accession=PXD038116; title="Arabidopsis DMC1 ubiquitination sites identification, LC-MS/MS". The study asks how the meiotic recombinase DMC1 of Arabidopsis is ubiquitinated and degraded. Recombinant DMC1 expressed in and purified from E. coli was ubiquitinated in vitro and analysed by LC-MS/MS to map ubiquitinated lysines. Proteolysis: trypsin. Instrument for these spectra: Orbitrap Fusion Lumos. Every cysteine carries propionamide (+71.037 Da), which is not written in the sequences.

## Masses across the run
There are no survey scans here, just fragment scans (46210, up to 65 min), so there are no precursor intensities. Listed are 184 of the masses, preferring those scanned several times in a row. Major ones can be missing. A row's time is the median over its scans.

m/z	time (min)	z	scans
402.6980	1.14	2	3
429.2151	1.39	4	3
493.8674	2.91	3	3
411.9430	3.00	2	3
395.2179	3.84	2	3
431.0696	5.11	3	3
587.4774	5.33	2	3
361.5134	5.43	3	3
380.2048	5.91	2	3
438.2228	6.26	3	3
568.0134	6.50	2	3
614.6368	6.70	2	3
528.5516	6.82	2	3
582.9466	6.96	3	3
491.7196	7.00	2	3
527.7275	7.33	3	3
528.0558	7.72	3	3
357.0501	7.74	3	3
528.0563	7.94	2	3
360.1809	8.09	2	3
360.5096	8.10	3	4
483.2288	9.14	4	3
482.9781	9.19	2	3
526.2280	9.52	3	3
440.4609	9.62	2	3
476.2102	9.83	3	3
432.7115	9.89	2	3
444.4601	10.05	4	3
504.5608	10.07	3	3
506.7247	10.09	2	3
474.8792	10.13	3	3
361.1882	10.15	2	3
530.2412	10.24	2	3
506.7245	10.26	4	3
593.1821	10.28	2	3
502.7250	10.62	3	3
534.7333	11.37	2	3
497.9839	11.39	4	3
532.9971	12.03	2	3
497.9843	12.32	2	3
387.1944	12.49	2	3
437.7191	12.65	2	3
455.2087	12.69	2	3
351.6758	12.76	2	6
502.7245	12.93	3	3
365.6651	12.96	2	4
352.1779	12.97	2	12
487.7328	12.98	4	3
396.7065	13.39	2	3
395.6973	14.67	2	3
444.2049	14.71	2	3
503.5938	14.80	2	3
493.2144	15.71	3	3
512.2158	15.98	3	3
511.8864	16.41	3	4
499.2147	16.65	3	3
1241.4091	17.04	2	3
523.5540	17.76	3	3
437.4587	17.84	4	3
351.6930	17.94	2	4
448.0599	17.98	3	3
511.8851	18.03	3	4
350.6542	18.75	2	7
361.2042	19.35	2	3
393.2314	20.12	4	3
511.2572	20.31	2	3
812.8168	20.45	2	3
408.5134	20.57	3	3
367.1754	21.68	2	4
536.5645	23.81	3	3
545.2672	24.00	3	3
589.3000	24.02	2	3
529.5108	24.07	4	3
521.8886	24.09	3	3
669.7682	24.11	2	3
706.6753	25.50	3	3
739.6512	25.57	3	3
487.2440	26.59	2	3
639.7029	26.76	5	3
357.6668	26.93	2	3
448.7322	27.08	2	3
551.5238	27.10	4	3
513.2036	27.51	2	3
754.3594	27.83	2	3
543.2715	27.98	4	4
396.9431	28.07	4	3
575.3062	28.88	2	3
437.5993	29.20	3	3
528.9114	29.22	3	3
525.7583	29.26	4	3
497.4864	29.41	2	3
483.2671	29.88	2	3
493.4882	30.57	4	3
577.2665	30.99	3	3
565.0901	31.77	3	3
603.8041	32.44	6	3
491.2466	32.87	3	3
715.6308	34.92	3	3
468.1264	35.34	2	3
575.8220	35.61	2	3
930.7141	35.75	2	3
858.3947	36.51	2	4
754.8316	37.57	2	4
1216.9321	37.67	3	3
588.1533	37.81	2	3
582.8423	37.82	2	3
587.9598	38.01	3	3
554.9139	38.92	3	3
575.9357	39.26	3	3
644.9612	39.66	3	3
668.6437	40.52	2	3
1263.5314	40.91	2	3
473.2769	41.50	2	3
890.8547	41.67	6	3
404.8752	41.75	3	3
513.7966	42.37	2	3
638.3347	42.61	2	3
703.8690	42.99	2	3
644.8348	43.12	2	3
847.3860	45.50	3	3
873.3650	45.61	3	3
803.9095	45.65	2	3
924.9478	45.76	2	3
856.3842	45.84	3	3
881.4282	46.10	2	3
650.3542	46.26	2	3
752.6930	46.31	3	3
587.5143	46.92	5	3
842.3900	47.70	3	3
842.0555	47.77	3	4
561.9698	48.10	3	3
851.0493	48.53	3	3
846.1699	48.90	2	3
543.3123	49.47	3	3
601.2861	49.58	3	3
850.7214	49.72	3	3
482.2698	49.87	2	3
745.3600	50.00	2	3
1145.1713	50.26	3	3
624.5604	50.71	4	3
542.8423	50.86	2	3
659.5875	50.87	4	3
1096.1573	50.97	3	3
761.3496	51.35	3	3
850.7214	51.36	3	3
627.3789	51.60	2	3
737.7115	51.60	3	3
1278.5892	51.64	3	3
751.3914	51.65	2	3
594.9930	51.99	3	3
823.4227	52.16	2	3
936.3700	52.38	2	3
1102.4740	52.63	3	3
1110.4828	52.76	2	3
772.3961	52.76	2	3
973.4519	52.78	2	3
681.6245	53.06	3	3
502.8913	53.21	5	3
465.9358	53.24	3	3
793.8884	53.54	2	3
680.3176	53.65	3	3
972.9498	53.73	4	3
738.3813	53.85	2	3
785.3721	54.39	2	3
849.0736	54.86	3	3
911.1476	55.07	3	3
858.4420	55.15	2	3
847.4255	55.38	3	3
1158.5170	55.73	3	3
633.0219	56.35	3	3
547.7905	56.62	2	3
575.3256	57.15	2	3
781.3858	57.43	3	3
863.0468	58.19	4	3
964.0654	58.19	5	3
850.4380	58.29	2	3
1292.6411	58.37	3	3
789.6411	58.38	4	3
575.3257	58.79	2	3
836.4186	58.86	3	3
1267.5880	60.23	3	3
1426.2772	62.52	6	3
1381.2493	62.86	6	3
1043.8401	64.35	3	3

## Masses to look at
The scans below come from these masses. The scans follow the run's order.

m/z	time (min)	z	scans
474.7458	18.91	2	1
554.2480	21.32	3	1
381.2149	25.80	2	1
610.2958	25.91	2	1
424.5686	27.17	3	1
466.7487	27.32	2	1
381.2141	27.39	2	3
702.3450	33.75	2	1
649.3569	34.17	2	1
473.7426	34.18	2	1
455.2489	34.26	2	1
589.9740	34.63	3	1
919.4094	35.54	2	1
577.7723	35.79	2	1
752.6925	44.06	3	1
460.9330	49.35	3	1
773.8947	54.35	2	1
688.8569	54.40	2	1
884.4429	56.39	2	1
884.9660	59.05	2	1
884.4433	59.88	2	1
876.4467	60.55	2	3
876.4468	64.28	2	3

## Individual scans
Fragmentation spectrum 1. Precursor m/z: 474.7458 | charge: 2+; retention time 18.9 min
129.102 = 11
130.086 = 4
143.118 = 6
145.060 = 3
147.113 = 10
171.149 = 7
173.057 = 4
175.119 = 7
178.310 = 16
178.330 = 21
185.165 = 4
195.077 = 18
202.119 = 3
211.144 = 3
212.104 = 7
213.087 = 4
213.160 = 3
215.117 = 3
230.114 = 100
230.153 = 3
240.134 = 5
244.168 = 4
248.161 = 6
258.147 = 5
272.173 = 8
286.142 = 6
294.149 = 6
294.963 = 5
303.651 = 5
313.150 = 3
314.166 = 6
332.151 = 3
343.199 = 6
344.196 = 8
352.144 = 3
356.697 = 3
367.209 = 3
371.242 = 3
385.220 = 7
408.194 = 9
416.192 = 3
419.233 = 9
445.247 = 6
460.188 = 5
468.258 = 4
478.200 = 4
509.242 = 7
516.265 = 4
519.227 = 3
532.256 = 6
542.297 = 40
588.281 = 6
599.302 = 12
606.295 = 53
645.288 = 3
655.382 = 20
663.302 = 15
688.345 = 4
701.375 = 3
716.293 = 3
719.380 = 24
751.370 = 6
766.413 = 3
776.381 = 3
Matched peaks: y(1)-H2O 129.102 | y(1)-NH3 130.086 | y(1) 147.113 | a(2) 202.119 | LP internal 211.144 | b(2)-H2O 212.104 | b(2)-NH3 213.087 | b(2) 230.114 | y(2)-CH4SO 230.153 | y(2) 294.149 | y(5)(2+) 303.651 | PTN internal 313.150 | b(3) 343.199 | y(3)-CH4SO 344.196 | y(3) 408.194 | PTNM[Oxidation] internal 460.188 | y(4) 509.242 | y(5)-CH4SO 542.297 | y(5)-H2O 588.281 | y(5) 606.295 | y(6)-CH4SO 655.382 | y(6)-H2O 701.375 | y(6) 719.380
Hits:
1. TQLPTNM[Oxidation]K: 99%

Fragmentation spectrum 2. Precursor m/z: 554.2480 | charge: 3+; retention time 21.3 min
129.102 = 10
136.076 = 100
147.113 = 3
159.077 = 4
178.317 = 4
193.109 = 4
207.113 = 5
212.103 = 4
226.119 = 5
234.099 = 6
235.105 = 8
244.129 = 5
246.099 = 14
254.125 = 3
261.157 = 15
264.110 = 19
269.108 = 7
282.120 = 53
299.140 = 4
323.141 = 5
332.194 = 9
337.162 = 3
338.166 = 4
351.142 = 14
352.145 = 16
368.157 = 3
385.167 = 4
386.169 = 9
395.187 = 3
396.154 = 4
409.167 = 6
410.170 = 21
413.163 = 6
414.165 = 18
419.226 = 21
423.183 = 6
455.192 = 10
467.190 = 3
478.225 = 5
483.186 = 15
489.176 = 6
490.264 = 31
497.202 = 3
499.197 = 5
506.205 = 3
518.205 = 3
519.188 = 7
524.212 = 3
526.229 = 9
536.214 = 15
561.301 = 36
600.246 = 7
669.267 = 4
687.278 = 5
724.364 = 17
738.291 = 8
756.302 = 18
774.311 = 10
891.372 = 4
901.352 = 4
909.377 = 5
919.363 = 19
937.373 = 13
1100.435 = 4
Matched peaks: y(1)-H2O 129.102 | Imm-Y 136.076 | y(1) 147.113 | AS internal 159.077 | y(2)-NH3 244.129 | y(2) 261.157 | y(3) 332.194 | TEH internal 368.157 | SYY-H2O internal 396.154 | SYY internal 414.165 | y(4) 419.226 | EHTS internal 455.192 | y(5) 490.264 | b(4) 499.197 | y(6) 561.301 | b(5) 600.246 | b(6)-H2O 669.267 | b(6) 687.278 | y(7) 724.364 | b(7)-H2O 756.302 | b(7) 774.311 | a(8) 909.377 | b(8)-H2O 919.363 | b(8) 937.373 | b(9) 1100.435
Hits:
1. MTEHTSSYYAASANK: 99%

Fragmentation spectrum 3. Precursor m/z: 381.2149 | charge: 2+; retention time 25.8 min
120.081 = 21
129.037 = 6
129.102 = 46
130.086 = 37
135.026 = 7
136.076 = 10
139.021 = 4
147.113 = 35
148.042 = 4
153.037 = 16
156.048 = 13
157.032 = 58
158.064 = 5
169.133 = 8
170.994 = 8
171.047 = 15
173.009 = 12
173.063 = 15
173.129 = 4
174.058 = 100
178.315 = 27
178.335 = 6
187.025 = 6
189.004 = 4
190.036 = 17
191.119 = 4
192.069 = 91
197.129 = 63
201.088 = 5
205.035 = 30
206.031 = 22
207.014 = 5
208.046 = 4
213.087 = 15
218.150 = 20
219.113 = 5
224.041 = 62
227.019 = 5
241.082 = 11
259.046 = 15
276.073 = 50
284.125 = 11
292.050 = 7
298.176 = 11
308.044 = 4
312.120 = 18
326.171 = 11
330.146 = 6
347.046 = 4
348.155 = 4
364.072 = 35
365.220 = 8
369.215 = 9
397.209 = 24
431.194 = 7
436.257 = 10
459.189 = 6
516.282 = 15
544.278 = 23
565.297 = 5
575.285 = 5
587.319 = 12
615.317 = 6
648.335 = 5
Matched peaks: Imm-F 120.081 | y(1)-H2O 129.102 | y(1)-NH3 130.086 | y(1) 147.113 | a(2) 169.133 | b(2) 197.129 | y(2) 218.150 | a(3) 298.176 | b(3) 326.171 | EAF-H2O internal 330.146 | EAF internal 348.155 | y(3) 365.220 | a(4) 369.215 | b(4) 397.209 | y(4) 436.257 | a(5) 516.282 | b(5) 544.278 | y(5) 565.297 | a(6) 587.319 | b(6) 615.317
Hits:
1. VPEAFAK: 90%
2. PVEAFAK: 5%

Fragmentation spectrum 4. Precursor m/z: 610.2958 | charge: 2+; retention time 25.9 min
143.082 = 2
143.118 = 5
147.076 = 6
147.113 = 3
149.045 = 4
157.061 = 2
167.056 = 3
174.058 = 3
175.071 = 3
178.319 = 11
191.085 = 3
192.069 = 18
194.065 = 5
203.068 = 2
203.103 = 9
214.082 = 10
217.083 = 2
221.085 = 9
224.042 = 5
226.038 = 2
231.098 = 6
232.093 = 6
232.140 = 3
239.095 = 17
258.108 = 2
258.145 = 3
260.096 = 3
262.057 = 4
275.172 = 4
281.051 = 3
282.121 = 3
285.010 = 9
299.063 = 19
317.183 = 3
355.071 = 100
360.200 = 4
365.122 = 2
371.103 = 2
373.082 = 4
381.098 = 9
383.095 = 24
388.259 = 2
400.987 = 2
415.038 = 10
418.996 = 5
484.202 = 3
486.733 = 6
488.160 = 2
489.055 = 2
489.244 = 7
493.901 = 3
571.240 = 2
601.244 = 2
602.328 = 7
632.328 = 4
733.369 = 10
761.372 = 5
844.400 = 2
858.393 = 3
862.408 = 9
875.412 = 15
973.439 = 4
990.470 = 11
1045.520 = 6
Matched peaks: a(2) 147.076 | y(1) 147.113 | b(2)-H2O 157.061 | b(2) 175.071 | b(3)-H2O 214.082 | b(3) 232.093 | y(2)-NH3 258.145 | y(2) 275.172 | y(3) 388.259 | b(6)-NH3 571.240 | y(5) 632.328 | y(6) 761.372 | y(7)-NH3 858.393 | y(7) 875.412 | y(9) 1045.520
Hits:
1. SSGLNEDEIQK: 99%

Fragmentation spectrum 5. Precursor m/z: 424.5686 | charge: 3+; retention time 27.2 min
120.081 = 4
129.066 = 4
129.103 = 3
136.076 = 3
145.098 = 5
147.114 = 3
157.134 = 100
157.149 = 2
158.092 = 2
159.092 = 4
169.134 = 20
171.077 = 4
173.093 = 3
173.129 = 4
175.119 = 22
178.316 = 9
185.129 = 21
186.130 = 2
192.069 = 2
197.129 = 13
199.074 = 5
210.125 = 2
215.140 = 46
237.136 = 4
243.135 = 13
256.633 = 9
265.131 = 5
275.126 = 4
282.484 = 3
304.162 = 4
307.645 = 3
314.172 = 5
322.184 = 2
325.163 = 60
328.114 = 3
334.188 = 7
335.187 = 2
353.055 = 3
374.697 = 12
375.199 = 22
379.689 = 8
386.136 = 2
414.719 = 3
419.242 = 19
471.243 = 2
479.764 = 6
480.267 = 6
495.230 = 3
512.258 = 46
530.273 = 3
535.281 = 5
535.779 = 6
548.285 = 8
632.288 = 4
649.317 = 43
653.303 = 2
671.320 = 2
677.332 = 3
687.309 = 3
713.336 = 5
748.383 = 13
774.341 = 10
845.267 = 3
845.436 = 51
Matched peaks: a(2) 157.134 | y(1)-NH3 158.092 | PV-CO internal 169.134 | y(1) 175.119 | b(2) 185.129 | PV internal 197.129 | IE-CO internal 215.140 | VH internal 237.136 | IE internal 243.135 | y(4)(2+) 256.633 | HH internal 275.126 | y(2) 304.162 | b(3) 314.172 | y(5)(2+) 325.163 | PVH internal 334.188 | y(6)(2+) 374.697 | y(3) 375.199 | y(8)(2+) 479.764 | y(8)(2+) M+1 480.267 | y(4)-NH3 495.230 | y(4) 512.258 | y(9)-H2O(2+) 535.281 | y(9)-NH3(2+) 535.779 | y(5)-NH3 632.288 | y(5) 649.317 | y(6) 748.383 | y(7) 845.436
Hits:
1. AIEIPVHHAER: 99%

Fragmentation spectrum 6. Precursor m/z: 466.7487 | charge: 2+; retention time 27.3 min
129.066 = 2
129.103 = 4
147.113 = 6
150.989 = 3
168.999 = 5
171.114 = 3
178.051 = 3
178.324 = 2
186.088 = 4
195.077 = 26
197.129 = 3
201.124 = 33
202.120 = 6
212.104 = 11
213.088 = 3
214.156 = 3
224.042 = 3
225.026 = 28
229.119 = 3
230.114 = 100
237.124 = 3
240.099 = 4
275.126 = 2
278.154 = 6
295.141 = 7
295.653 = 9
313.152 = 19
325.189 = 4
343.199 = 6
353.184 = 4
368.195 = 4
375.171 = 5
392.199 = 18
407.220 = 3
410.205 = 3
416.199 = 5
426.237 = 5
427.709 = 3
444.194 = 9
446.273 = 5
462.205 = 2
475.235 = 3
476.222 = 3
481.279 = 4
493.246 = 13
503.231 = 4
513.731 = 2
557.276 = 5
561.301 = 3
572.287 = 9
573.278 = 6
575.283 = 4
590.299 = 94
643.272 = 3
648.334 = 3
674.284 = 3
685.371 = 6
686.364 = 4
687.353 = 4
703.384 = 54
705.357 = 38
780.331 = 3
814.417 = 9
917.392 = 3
Relative to scan 1, this peptide measures about 15.99 Da lighter. The peaks in common include scan 1's b(2), b(3) and y(1). Moved by the same mass, divided by the ion's charge: scan 1's y(2) to 278.154, y(3) to 392.199, y(4) to 493.246, y(5) to 590.299, y(5)(2+) to 295.653.
Matched peaks: y(1)-H2O 129.103 | y(1) 147.113 | a(2) 202.120 | b(2)-H2O 212.104 | b(2)-NH3 213.088 | b(2) 230.114 | y(2) 278.154 | PTN-H2O internal 295.141 | y(5)(2+) 295.653 | PTN internal 313.152 | b(3)-H2O 325.189 | b(3) 343.199 | y(3)-NH3 375.171 | y(3) 392.199 | y(7)-H2O(2+) 407.220 | LPTN internal 426.237 | PTNM internal 444.194 | y(4)-H2O 475.235 | y(4)-NH3 476.222 | y(4) 493.246 | y(5)-H2O 572.287 | y(5)-NH3 573.278 | y(5) 590.299 | y(6)-H2O 685.371 | y(6) 703.384 | y(7)-NH3 814.417
Hits:
1. TQLPTNMK: 99%

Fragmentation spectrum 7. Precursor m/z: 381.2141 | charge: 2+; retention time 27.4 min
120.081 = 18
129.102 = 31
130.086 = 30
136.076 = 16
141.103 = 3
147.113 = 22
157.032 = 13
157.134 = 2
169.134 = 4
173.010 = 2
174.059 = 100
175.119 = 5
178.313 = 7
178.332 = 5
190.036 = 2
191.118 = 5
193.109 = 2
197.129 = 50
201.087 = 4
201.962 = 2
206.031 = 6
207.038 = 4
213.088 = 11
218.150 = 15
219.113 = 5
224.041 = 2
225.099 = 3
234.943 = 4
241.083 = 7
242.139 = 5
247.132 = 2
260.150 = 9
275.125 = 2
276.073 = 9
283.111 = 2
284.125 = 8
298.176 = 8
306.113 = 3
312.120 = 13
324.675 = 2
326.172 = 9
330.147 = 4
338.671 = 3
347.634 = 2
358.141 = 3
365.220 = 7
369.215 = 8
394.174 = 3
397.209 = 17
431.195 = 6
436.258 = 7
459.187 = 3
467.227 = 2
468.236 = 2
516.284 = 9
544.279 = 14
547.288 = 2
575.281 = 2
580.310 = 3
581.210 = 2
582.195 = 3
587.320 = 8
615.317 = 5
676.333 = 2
Same precursor as scan 3, but 2 min later. The peaks in common include scan 3's b(3), b(4), b(5), b(6), y(1), y(2), y(3) and y(4).
Matched peaks: Imm-F 120.081 | y(1)-H2O 129.102 | y(1)-NH3 130.086 | y(1) 147.113 | a(2) 169.134 | b(2) 197.129 | y(2) 218.150 | a(3) 298.176 | b(3) 326.172 | y(3) 365.220 | a(4) 369.215 | b(4) 397.209 | y(4) 436.258 | a(5) 516.284 | b(5) 544.279 | y(5)-H2O 547.288 | a(6) 587.320 | b(6) 615.317
Hits:
1. VPEAFAK: 75%
2. PVEAFAK: 20%

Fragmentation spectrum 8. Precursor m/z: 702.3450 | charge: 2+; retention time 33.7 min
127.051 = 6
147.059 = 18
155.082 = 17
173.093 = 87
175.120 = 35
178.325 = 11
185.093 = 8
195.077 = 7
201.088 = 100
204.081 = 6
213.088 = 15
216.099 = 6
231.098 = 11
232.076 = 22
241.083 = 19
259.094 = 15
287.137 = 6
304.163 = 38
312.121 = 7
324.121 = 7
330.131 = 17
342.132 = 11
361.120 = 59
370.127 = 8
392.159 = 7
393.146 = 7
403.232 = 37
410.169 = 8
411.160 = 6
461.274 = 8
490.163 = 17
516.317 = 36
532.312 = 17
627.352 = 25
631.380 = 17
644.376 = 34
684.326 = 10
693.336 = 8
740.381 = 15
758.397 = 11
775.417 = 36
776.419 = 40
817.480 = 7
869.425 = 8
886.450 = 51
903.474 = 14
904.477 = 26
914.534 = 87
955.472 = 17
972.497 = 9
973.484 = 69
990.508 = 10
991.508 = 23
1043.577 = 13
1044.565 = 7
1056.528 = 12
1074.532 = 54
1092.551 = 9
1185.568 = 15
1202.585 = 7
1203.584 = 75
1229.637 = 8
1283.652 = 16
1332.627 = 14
Matched peaks: a(1) 147.059 | a(2) 204.081 | b(2) 232.076 | ANT internal 287.137 | b(3) 361.120 | y(4) 461.274 | b(4) 490.163 | y(5) 532.312 | y(6) 631.380 | y(8) 817.480 | y(9) 914.534 | y(10) 1043.577 | y(12) 1229.637
Hits:
1. CGEEPSVVANTVK: 99%

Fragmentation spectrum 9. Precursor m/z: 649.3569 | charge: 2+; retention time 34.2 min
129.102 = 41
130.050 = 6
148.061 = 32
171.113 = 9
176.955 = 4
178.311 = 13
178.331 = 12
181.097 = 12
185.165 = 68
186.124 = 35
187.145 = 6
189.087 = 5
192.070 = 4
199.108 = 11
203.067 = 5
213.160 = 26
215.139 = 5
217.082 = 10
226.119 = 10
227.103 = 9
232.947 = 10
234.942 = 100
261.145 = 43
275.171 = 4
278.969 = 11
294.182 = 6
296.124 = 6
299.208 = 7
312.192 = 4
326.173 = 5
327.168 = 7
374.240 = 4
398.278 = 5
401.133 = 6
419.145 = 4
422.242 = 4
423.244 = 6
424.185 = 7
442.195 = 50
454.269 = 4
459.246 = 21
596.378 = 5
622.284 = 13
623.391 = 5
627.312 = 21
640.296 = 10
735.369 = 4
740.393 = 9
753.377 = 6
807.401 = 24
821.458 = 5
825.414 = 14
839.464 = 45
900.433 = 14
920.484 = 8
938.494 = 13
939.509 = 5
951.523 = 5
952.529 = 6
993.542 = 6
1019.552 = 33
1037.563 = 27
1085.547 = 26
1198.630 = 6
Matched peaks: y(1)-H2O 130.050 | y(1) 148.061 | a(2) 185.165 | b(2) 213.160 | y(2) 261.145 | PTL-H2O internal 294.182 | LGK internal 299.208 | PTL internal 312.192 | PQT internal 327.168 | b(4) 398.278 | PQTD internal 442.195 | y(4) 459.246 | b(6) 623.391 | PQTDPT internal 640.296 | b(8)-H2O 821.458 | b(8) 839.464 | y(8) 900.433 | b(10)-H2O 1019.552 | b(10) 1037.563 | y(10) 1085.547 | y(11) 1198.630
Hits:
1. VLGKPQTDPTLE: 99%

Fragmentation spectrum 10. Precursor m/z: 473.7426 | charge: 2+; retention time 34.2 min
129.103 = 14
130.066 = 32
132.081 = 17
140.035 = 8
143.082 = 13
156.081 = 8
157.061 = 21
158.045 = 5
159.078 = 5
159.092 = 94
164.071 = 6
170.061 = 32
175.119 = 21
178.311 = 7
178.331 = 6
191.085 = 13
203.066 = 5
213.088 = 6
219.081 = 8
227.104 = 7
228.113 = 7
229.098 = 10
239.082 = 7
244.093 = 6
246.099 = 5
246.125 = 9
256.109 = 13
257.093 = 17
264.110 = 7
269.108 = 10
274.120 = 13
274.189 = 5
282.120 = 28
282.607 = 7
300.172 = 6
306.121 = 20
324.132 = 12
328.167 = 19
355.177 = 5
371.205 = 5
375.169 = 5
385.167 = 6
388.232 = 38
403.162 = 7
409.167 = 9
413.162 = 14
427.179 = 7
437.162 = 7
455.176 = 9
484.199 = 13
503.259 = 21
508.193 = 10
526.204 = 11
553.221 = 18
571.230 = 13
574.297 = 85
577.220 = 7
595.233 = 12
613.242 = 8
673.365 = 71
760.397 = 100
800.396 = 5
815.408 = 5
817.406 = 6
Matched peaks: Imm-W 159.092 | y(1) 175.119 | a(2) 246.125 | b(2)-H2O 256.109 | b(2) 274.120 | y(2) 274.189 | b(3)-H2O 355.177 | y(3)-NH3 371.205 | y(3) 388.232 | y(4) 503.259 | y(5) 574.297 | y(6) 673.365 | y(7) 760.397
Hits:
1. WSVADNVR: 99%

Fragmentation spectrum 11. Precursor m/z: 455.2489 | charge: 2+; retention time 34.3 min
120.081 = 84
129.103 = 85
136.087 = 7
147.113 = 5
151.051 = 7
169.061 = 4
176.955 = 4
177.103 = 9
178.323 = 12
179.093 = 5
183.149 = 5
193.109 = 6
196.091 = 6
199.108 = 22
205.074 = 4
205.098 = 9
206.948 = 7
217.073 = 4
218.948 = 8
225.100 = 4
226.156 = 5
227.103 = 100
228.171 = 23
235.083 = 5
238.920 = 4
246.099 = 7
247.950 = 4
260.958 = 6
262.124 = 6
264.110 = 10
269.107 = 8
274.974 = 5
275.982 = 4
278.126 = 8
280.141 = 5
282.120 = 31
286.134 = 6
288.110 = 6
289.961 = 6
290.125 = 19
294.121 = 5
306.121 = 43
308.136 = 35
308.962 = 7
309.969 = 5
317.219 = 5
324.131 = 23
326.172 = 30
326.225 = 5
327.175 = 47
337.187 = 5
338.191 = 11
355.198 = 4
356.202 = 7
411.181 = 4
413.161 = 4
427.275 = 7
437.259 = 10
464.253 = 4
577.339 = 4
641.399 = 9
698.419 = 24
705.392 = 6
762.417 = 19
Matched peaks: Imm-F 120.081 | y(1)-H2O 129.103 | y(1) 147.113 | a(2) 177.103 | b(2) 205.098 | y(2)-H2O 228.171 | y(3) 317.219 | y(4) 464.253 | y(5) 577.339 | y(7)-CH4SO 641.399 | y(8)-CH4SO 698.419 | y(7) 705.392 | y(8) 762.417
Hits:
1. FGGALM[Oxidation]AVK: 99%

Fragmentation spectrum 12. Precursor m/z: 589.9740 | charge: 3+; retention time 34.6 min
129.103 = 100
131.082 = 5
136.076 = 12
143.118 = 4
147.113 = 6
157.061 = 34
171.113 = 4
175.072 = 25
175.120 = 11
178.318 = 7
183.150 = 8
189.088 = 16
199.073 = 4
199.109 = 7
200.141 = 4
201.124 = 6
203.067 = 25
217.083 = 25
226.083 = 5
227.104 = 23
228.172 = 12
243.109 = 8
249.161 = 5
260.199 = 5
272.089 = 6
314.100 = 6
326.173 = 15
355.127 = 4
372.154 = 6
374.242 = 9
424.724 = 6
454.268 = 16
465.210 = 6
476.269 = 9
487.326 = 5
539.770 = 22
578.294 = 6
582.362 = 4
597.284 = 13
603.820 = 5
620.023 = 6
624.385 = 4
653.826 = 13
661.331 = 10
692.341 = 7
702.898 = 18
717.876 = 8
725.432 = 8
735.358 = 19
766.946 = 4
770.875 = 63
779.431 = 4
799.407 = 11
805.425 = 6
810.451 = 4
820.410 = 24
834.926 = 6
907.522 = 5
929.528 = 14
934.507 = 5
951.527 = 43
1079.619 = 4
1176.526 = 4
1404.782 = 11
Matched peaks: Imm-Y 136.076 | y(1) 175.120 | b(2) 228.172 | y(7)(2+) 424.724 | y(10)(2+) 597.284 | y(11)(2+) 653.826 | y(12)(2+) 735.358 | y(13)(2+) 770.875 | y(14)(2+) 820.410 | y(10)-NH3 1176.526
Hits:
1. KVAYIDTEGTFRPDR: 99%

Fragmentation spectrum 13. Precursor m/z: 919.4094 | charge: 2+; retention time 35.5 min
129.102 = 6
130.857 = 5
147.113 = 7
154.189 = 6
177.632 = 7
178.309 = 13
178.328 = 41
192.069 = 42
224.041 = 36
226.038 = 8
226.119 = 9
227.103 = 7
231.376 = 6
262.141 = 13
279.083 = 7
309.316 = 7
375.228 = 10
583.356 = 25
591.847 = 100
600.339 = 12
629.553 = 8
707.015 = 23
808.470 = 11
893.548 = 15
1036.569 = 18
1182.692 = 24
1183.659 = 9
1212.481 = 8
Matched peaks: none made
Hits: no confident match

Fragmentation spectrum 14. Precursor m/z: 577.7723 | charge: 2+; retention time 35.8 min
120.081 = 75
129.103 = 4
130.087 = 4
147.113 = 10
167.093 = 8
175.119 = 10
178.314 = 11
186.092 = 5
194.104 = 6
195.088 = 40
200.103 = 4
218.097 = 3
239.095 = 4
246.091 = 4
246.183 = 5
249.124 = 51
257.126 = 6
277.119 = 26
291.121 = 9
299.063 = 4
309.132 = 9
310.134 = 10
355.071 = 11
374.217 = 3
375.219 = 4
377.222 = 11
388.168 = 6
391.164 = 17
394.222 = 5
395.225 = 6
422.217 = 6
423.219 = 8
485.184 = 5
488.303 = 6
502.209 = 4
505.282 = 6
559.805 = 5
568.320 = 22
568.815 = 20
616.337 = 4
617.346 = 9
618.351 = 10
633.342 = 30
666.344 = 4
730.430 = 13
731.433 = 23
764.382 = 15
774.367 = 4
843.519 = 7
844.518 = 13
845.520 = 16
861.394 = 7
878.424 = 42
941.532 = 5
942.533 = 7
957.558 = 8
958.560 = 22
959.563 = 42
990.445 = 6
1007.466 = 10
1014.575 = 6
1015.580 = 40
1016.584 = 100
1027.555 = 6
Matched peaks: Imm-F 120.081 | y(1)-H2O 129.103 | y(1)-NH3 130.087 | y(1) 147.113 | y(2) 246.183 | a(2) 249.124 | GAQ internal 257.126 | b(2) 277.119 | y(3) 377.222 | MGAQ internal 388.168 | b(3) 391.164 | y(4) 505.282 | y(6) 633.342 | y(7) 764.382 | y(8)-NH3 861.394 | y(8) 878.424 | y(9)-NH3 990.445 | y(9) 1007.466
Hits:
1. FENMGAQMVK: 99%

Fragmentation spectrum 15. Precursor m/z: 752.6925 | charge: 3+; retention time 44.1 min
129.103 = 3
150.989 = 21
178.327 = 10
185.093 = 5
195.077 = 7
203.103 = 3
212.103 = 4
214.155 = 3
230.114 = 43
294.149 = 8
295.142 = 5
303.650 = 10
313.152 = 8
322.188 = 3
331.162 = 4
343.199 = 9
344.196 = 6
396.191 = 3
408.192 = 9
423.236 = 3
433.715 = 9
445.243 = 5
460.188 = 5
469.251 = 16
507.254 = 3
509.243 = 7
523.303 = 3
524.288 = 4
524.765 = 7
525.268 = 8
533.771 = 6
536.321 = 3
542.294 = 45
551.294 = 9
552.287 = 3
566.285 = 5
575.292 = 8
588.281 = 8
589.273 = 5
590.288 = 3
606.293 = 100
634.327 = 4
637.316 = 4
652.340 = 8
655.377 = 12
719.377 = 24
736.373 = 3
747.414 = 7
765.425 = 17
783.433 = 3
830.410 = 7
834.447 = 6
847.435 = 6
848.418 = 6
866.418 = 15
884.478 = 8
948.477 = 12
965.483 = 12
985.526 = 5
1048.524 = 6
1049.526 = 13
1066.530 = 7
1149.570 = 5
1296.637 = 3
Matched peaks: none made
Hits: no reliable match

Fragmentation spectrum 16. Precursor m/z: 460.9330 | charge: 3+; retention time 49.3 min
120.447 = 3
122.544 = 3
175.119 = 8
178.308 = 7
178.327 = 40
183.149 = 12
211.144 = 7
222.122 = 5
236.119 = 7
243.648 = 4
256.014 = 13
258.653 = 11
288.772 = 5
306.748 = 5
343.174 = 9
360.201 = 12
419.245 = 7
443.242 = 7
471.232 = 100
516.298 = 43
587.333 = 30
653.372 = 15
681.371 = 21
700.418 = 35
Matched peaks: y(1) 175.119 | PL-CO internal 183.149 | PL internal 211.144 | b(4)(2+) 236.119 | y(4)(2+) 258.653 | b(3) 343.174 | y(3) 419.245 | b(4) 471.232 | y(4) 516.298 | y(5) 587.333 | a(6) 653.372 | b(6) 681.371 | y(6) 700.418
Hits:
1. RGEQPLLAPLMR: 99%

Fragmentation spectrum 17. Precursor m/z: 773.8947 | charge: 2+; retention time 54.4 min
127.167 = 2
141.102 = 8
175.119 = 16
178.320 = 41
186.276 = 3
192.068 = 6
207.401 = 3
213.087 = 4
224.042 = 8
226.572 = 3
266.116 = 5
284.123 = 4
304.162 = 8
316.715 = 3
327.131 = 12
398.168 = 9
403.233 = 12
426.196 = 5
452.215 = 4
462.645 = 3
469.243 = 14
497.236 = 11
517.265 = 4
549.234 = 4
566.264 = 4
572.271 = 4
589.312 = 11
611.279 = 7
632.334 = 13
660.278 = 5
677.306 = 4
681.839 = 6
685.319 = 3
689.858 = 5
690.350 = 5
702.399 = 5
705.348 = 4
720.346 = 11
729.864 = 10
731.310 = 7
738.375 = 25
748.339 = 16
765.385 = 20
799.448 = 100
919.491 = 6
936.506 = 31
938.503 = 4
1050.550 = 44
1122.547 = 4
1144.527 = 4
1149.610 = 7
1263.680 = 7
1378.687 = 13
Matched peaks: a(2) 141.102 | y(1) 175.119 | PD internal 213.087 | b(3)-H2O 266.116 | b(3) 284.123 | y(2) 304.162 | PDN internal 327.131 | b(4) 398.168 | y(3) 403.233 | PDNV internal 426.196 | a(5) 469.243 | b(5) 497.236 | y(8)-NH3(2+) 517.265 | y(4) 589.312 | b(6) 611.279 | y(10)(2+) 632.334 | PDNVNH internal 677.306 | y(5) 702.399 | a(7) 720.346 | y(12)-NH3(2+) 729.864 | b(7)-NH3 731.310 | y(12)(2+) 738.375 | b(7) 748.339 | prec-NH3(2+) 765.385 | y(6) 799.448 | y(7) 936.506 | y(8) 1050.550 | y(9) 1149.610 | y(11) 1378.687
Hits:
1. APDNVNHPLWVER: 99%

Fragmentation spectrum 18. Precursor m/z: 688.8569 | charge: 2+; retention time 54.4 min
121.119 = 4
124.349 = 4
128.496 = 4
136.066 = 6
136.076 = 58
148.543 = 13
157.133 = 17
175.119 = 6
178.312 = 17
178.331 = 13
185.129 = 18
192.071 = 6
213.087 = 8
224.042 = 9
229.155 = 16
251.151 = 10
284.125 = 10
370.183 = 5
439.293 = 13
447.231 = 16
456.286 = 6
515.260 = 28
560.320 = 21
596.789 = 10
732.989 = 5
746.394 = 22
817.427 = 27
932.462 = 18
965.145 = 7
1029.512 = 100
Matched peaks: Imm-Y 136.076 | a(2) 157.133 | y(1) 175.119 | b(2) 185.129 | PD internal 213.087 | PDA internal 284.125 | y(4) 447.231 | y(9)(2+) 515.260 | y(5) 560.320 | y(10)(2+) 596.789 | y(6) 746.394 | y(7) 817.427 | y(8) 932.462 | y(9) 1029.512
Hits:
1. ALYPDAWLSGQR: 99%

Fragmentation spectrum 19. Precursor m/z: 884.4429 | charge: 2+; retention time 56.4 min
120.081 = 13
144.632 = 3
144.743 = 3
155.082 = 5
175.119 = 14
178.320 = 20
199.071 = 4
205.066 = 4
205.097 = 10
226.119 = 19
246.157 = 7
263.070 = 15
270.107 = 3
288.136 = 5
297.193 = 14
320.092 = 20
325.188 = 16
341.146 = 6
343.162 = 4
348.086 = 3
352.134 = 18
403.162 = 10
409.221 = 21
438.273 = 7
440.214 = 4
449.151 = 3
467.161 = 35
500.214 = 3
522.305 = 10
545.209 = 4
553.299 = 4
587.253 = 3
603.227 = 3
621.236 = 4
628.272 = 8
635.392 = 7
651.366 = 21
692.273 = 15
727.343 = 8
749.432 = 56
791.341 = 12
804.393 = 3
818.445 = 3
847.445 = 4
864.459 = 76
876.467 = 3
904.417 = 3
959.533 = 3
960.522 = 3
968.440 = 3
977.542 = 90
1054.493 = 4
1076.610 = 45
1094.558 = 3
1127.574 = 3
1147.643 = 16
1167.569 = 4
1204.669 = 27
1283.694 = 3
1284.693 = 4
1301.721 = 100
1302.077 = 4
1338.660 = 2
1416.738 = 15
Matched peaks: Imm-F 120.081 | PG internal 155.082 | y(1) 175.119 | GM[Oxidation] internal 205.066 | b(2) 205.097 | PGA internal 226.119 | y(2) 246.157 | M[Oxidation]D internal 263.070 | DPG internal 270.107 | b(3)-CH4SO 288.136 | GM[Oxidation]D internal 320.092 | PGAV internal 325.188 | DPGA internal 341.146 | LDN internal 343.162 | b(3) 352.134 | b(4)-CH4SO 403.162 | y(3) 409.221 | PGAVL internal 438.273 | b(4)-H2O 449.151 | b(4) 467.161 | b(5)-CH4SO 500.214 | y(4) 522.305 | PGAVLD internal 553.299 | b(6)-H2O 603.227 | b(6) 621.236 | b(7)-CH4SO 628.272 | y(5) 635.392 | y(12)(2+) 651.366 | b(7) 692.273 | b(8)-CH4SO 727.343 | y(6) 749.432 | b(8) 791.341 | y(7) 864.459 | y(8)-H2O 959.533 | y(8)-NH3 960.522 | y(8) 977.542 | y(9) 1076.610 | y(10) 1147.643 | y(11) 1204.669 | y(12)-NH3 1284.693 | y(12) 1301.721
Hits:
1. FGM[Oxidation]DPGAVLDNIIYAR: 99%

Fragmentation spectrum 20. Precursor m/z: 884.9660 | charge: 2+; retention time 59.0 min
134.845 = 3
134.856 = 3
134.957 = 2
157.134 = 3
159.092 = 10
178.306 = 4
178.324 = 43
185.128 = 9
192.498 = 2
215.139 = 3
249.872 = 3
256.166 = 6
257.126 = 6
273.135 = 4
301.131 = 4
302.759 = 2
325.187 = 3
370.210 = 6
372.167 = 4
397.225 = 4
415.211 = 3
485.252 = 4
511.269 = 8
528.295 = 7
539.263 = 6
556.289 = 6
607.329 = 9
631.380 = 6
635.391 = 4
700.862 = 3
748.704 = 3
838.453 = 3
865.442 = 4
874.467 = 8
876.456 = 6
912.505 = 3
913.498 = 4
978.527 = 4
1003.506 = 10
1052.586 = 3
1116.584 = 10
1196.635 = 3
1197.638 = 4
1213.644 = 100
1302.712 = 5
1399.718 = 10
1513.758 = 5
Matched peaks: a(2) 157.134 | Imm-W 159.092 | b(2) 185.128 | LT internal 215.139 | b(3) 256.166 | AAN internal 257.126 | NW-CO internal 273.135 | NW internal 301.131 | b(4) 370.210 | ANW internal 372.167 | WPL internal 397.225 | NWPL internal 511.269 | a(5) 528.295 | b(5)-NH3 539.263 | b(5) 556.289 | y(10)(2+) 607.329 | y(5) 631.380 | y(7) 874.467 | prec-NH3(2+) 876.456 | y(8) 1003.506 | y(9) 1116.584 | y(10)-NH3 1196.635 | y(10)-NH3 M+1 1197.638 | y(10) 1213.644 | y(11) 1399.718 | y(12) 1513.758
Hits:
1. LAANWPLEQDELLTR: 99%

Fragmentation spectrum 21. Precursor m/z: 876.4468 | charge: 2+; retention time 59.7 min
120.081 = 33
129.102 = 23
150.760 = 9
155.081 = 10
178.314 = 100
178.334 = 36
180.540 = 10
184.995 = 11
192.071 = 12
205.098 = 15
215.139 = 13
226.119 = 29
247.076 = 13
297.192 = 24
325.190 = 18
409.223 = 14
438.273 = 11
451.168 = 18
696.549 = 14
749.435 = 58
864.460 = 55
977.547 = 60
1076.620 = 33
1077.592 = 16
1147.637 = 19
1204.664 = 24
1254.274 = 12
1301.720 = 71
Relative to scan 19, the neutral mass is about 15.99 Da lighter. The peaks in common include scan 19's y(3), y(6), y(7), y(8), y(9), y(10), y(11) and y(12). Moved by the same mass: that scan's b(4) to 451.168.
Matched peaks: Imm-F 120.081 | PG internal 155.081 | b(2) 205.098 | PGA internal 226.119 | MD internal 247.076 | PGAV internal 325.190 | y(3) 409.223 | PGAVL internal 438.273 | b(4) 451.168 | y(6) 749.435 | y(7) 864.460 | y(8) 977.547 | y(9) 1076.620 | y(10) 1147.637 | y(11) 1204.664 | y(12) 1301.720
Hits:
1. FGMDPGAVLDNIIYAR: 99%

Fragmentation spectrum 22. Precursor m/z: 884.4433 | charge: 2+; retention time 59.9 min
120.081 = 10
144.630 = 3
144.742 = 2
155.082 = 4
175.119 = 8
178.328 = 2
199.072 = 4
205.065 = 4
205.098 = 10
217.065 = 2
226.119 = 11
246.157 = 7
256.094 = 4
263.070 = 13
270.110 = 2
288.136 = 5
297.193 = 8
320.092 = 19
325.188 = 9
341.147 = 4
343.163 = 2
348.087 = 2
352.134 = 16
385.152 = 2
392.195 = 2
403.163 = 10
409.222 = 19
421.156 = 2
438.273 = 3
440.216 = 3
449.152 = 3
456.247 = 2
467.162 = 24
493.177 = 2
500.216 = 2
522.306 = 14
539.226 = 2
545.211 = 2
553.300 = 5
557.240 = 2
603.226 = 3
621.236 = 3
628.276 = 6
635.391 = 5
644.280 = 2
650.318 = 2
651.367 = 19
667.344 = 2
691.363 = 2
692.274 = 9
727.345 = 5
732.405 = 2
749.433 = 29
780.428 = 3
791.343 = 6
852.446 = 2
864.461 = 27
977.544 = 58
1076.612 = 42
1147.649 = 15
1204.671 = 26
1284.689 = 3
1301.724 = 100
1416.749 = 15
Same precursor as scan 19, but 3 min later. Recurring here: scan 19's y(6), y(7), y(8), y(9), y(10), y(11), y(12) and y(12)(2+).
Matched peaks: Imm-F 120.081 | PG internal 155.082 | y(1) 175.119 | GM[Oxidation] internal 205.065 | b(2) 205.098 | PGA internal 226.119 | y(2) 246.157 | M[Oxidation]D internal 263.070 | DPG internal 270.110 | b(3)-CH4SO 288.136 | GM[Oxidation]D internal 320.092 | PGAV internal 325.188 | DPGA internal 341.147 | LDN internal 343.163 | b(3) 352.134 | y(3)-NH3 392.195 | b(4)-CH4SO 403.163 | y(3) 409.222 | PGAVL internal 438.273 | b(4)-H2O 449.152 | LDNI internal 456.247 | b(4) 467.162 | b(5)-CH4SO 500.216 | y(4) 522.306 | PGAVLD internal 553.300 | b(6)-CH4SO 557.240 | b(6)-H2O 603.226 | b(6) 621.236 | b(7)-CH4SO 628.276 | y(5) 635.391 | y(12)(2+) 651.367 | b(7) 692.274 | b(8)-CH4SO 727.345 | y(6)-NH3 732.405 | y(6) 749.433 | b(8) 791.343 | prec-CH4SO(2+) 852.446 | y(7) 864.461 | y(8) 977.544 | y(9) 1076.612 | y(10) 1147.649 | y(11) 1204.671 | y(12)-NH3 1284.689 | y(12) 1301.724 | y(13) 1416.749
Hits:
1. FGM[Oxidation]DPGAVLDNIIYAR: 99%

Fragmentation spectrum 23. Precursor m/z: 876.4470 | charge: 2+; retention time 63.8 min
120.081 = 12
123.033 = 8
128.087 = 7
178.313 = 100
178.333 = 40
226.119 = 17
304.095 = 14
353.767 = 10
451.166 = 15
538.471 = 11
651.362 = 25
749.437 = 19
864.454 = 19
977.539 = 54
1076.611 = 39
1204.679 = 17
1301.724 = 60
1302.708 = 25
Same precursor as scan 21, but 4 min later. Recurring here: scan 21's b(4), y(6), y(7), y(8), y(9), y(11) and y(12).
Matched peaks: Imm-F 120.081 | PGA internal 226.119 | GMD internal 304.095 | b(4) 451.166 | y(12)(2+) 651.362 | y(6) 749.437 | y(7) 864.454 | y(8) 977.539 | y(9) 1076.611 | y(11) 1204.679 | y(12) 1301.724
Hits:
1. FGMDPGAVLDNIIYAR: 90%

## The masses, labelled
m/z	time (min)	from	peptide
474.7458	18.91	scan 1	TQLPTNM[Oxidation]K
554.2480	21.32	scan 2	MTEHTSSYYAASANK
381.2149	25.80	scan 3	VPEAFAK
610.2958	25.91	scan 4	SSGLNEDEIQK
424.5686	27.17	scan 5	AIEIPVHHAER
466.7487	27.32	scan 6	TQLPTNMK
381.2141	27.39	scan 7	VPEAFAK (uncertain)
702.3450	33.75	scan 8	CGEEPSVVANTVK
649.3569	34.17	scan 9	VLGKPQTDPTLE
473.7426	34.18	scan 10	WSVADNVR
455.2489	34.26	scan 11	FGGALM[Oxidation]AVK
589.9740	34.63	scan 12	KVAYIDTEGTFRPDR
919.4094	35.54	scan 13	not assigned
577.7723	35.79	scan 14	FENMGAQMVK
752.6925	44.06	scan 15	not assigned
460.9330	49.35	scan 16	RGEQPLLAPLMR
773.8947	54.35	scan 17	APDNVNHPLWVER
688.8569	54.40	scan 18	ALYPDAWLSGQR
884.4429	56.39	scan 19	FGM[Oxidation]DPGAVLDNIIYAR
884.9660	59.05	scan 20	LAANWPLEQDELLTR
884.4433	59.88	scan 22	FGM[Oxidation]DPGAVLDNIIYAR
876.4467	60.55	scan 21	FGMDPGAVLDNIIYAR
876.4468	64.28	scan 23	FGMDPGAVLDNIIYAR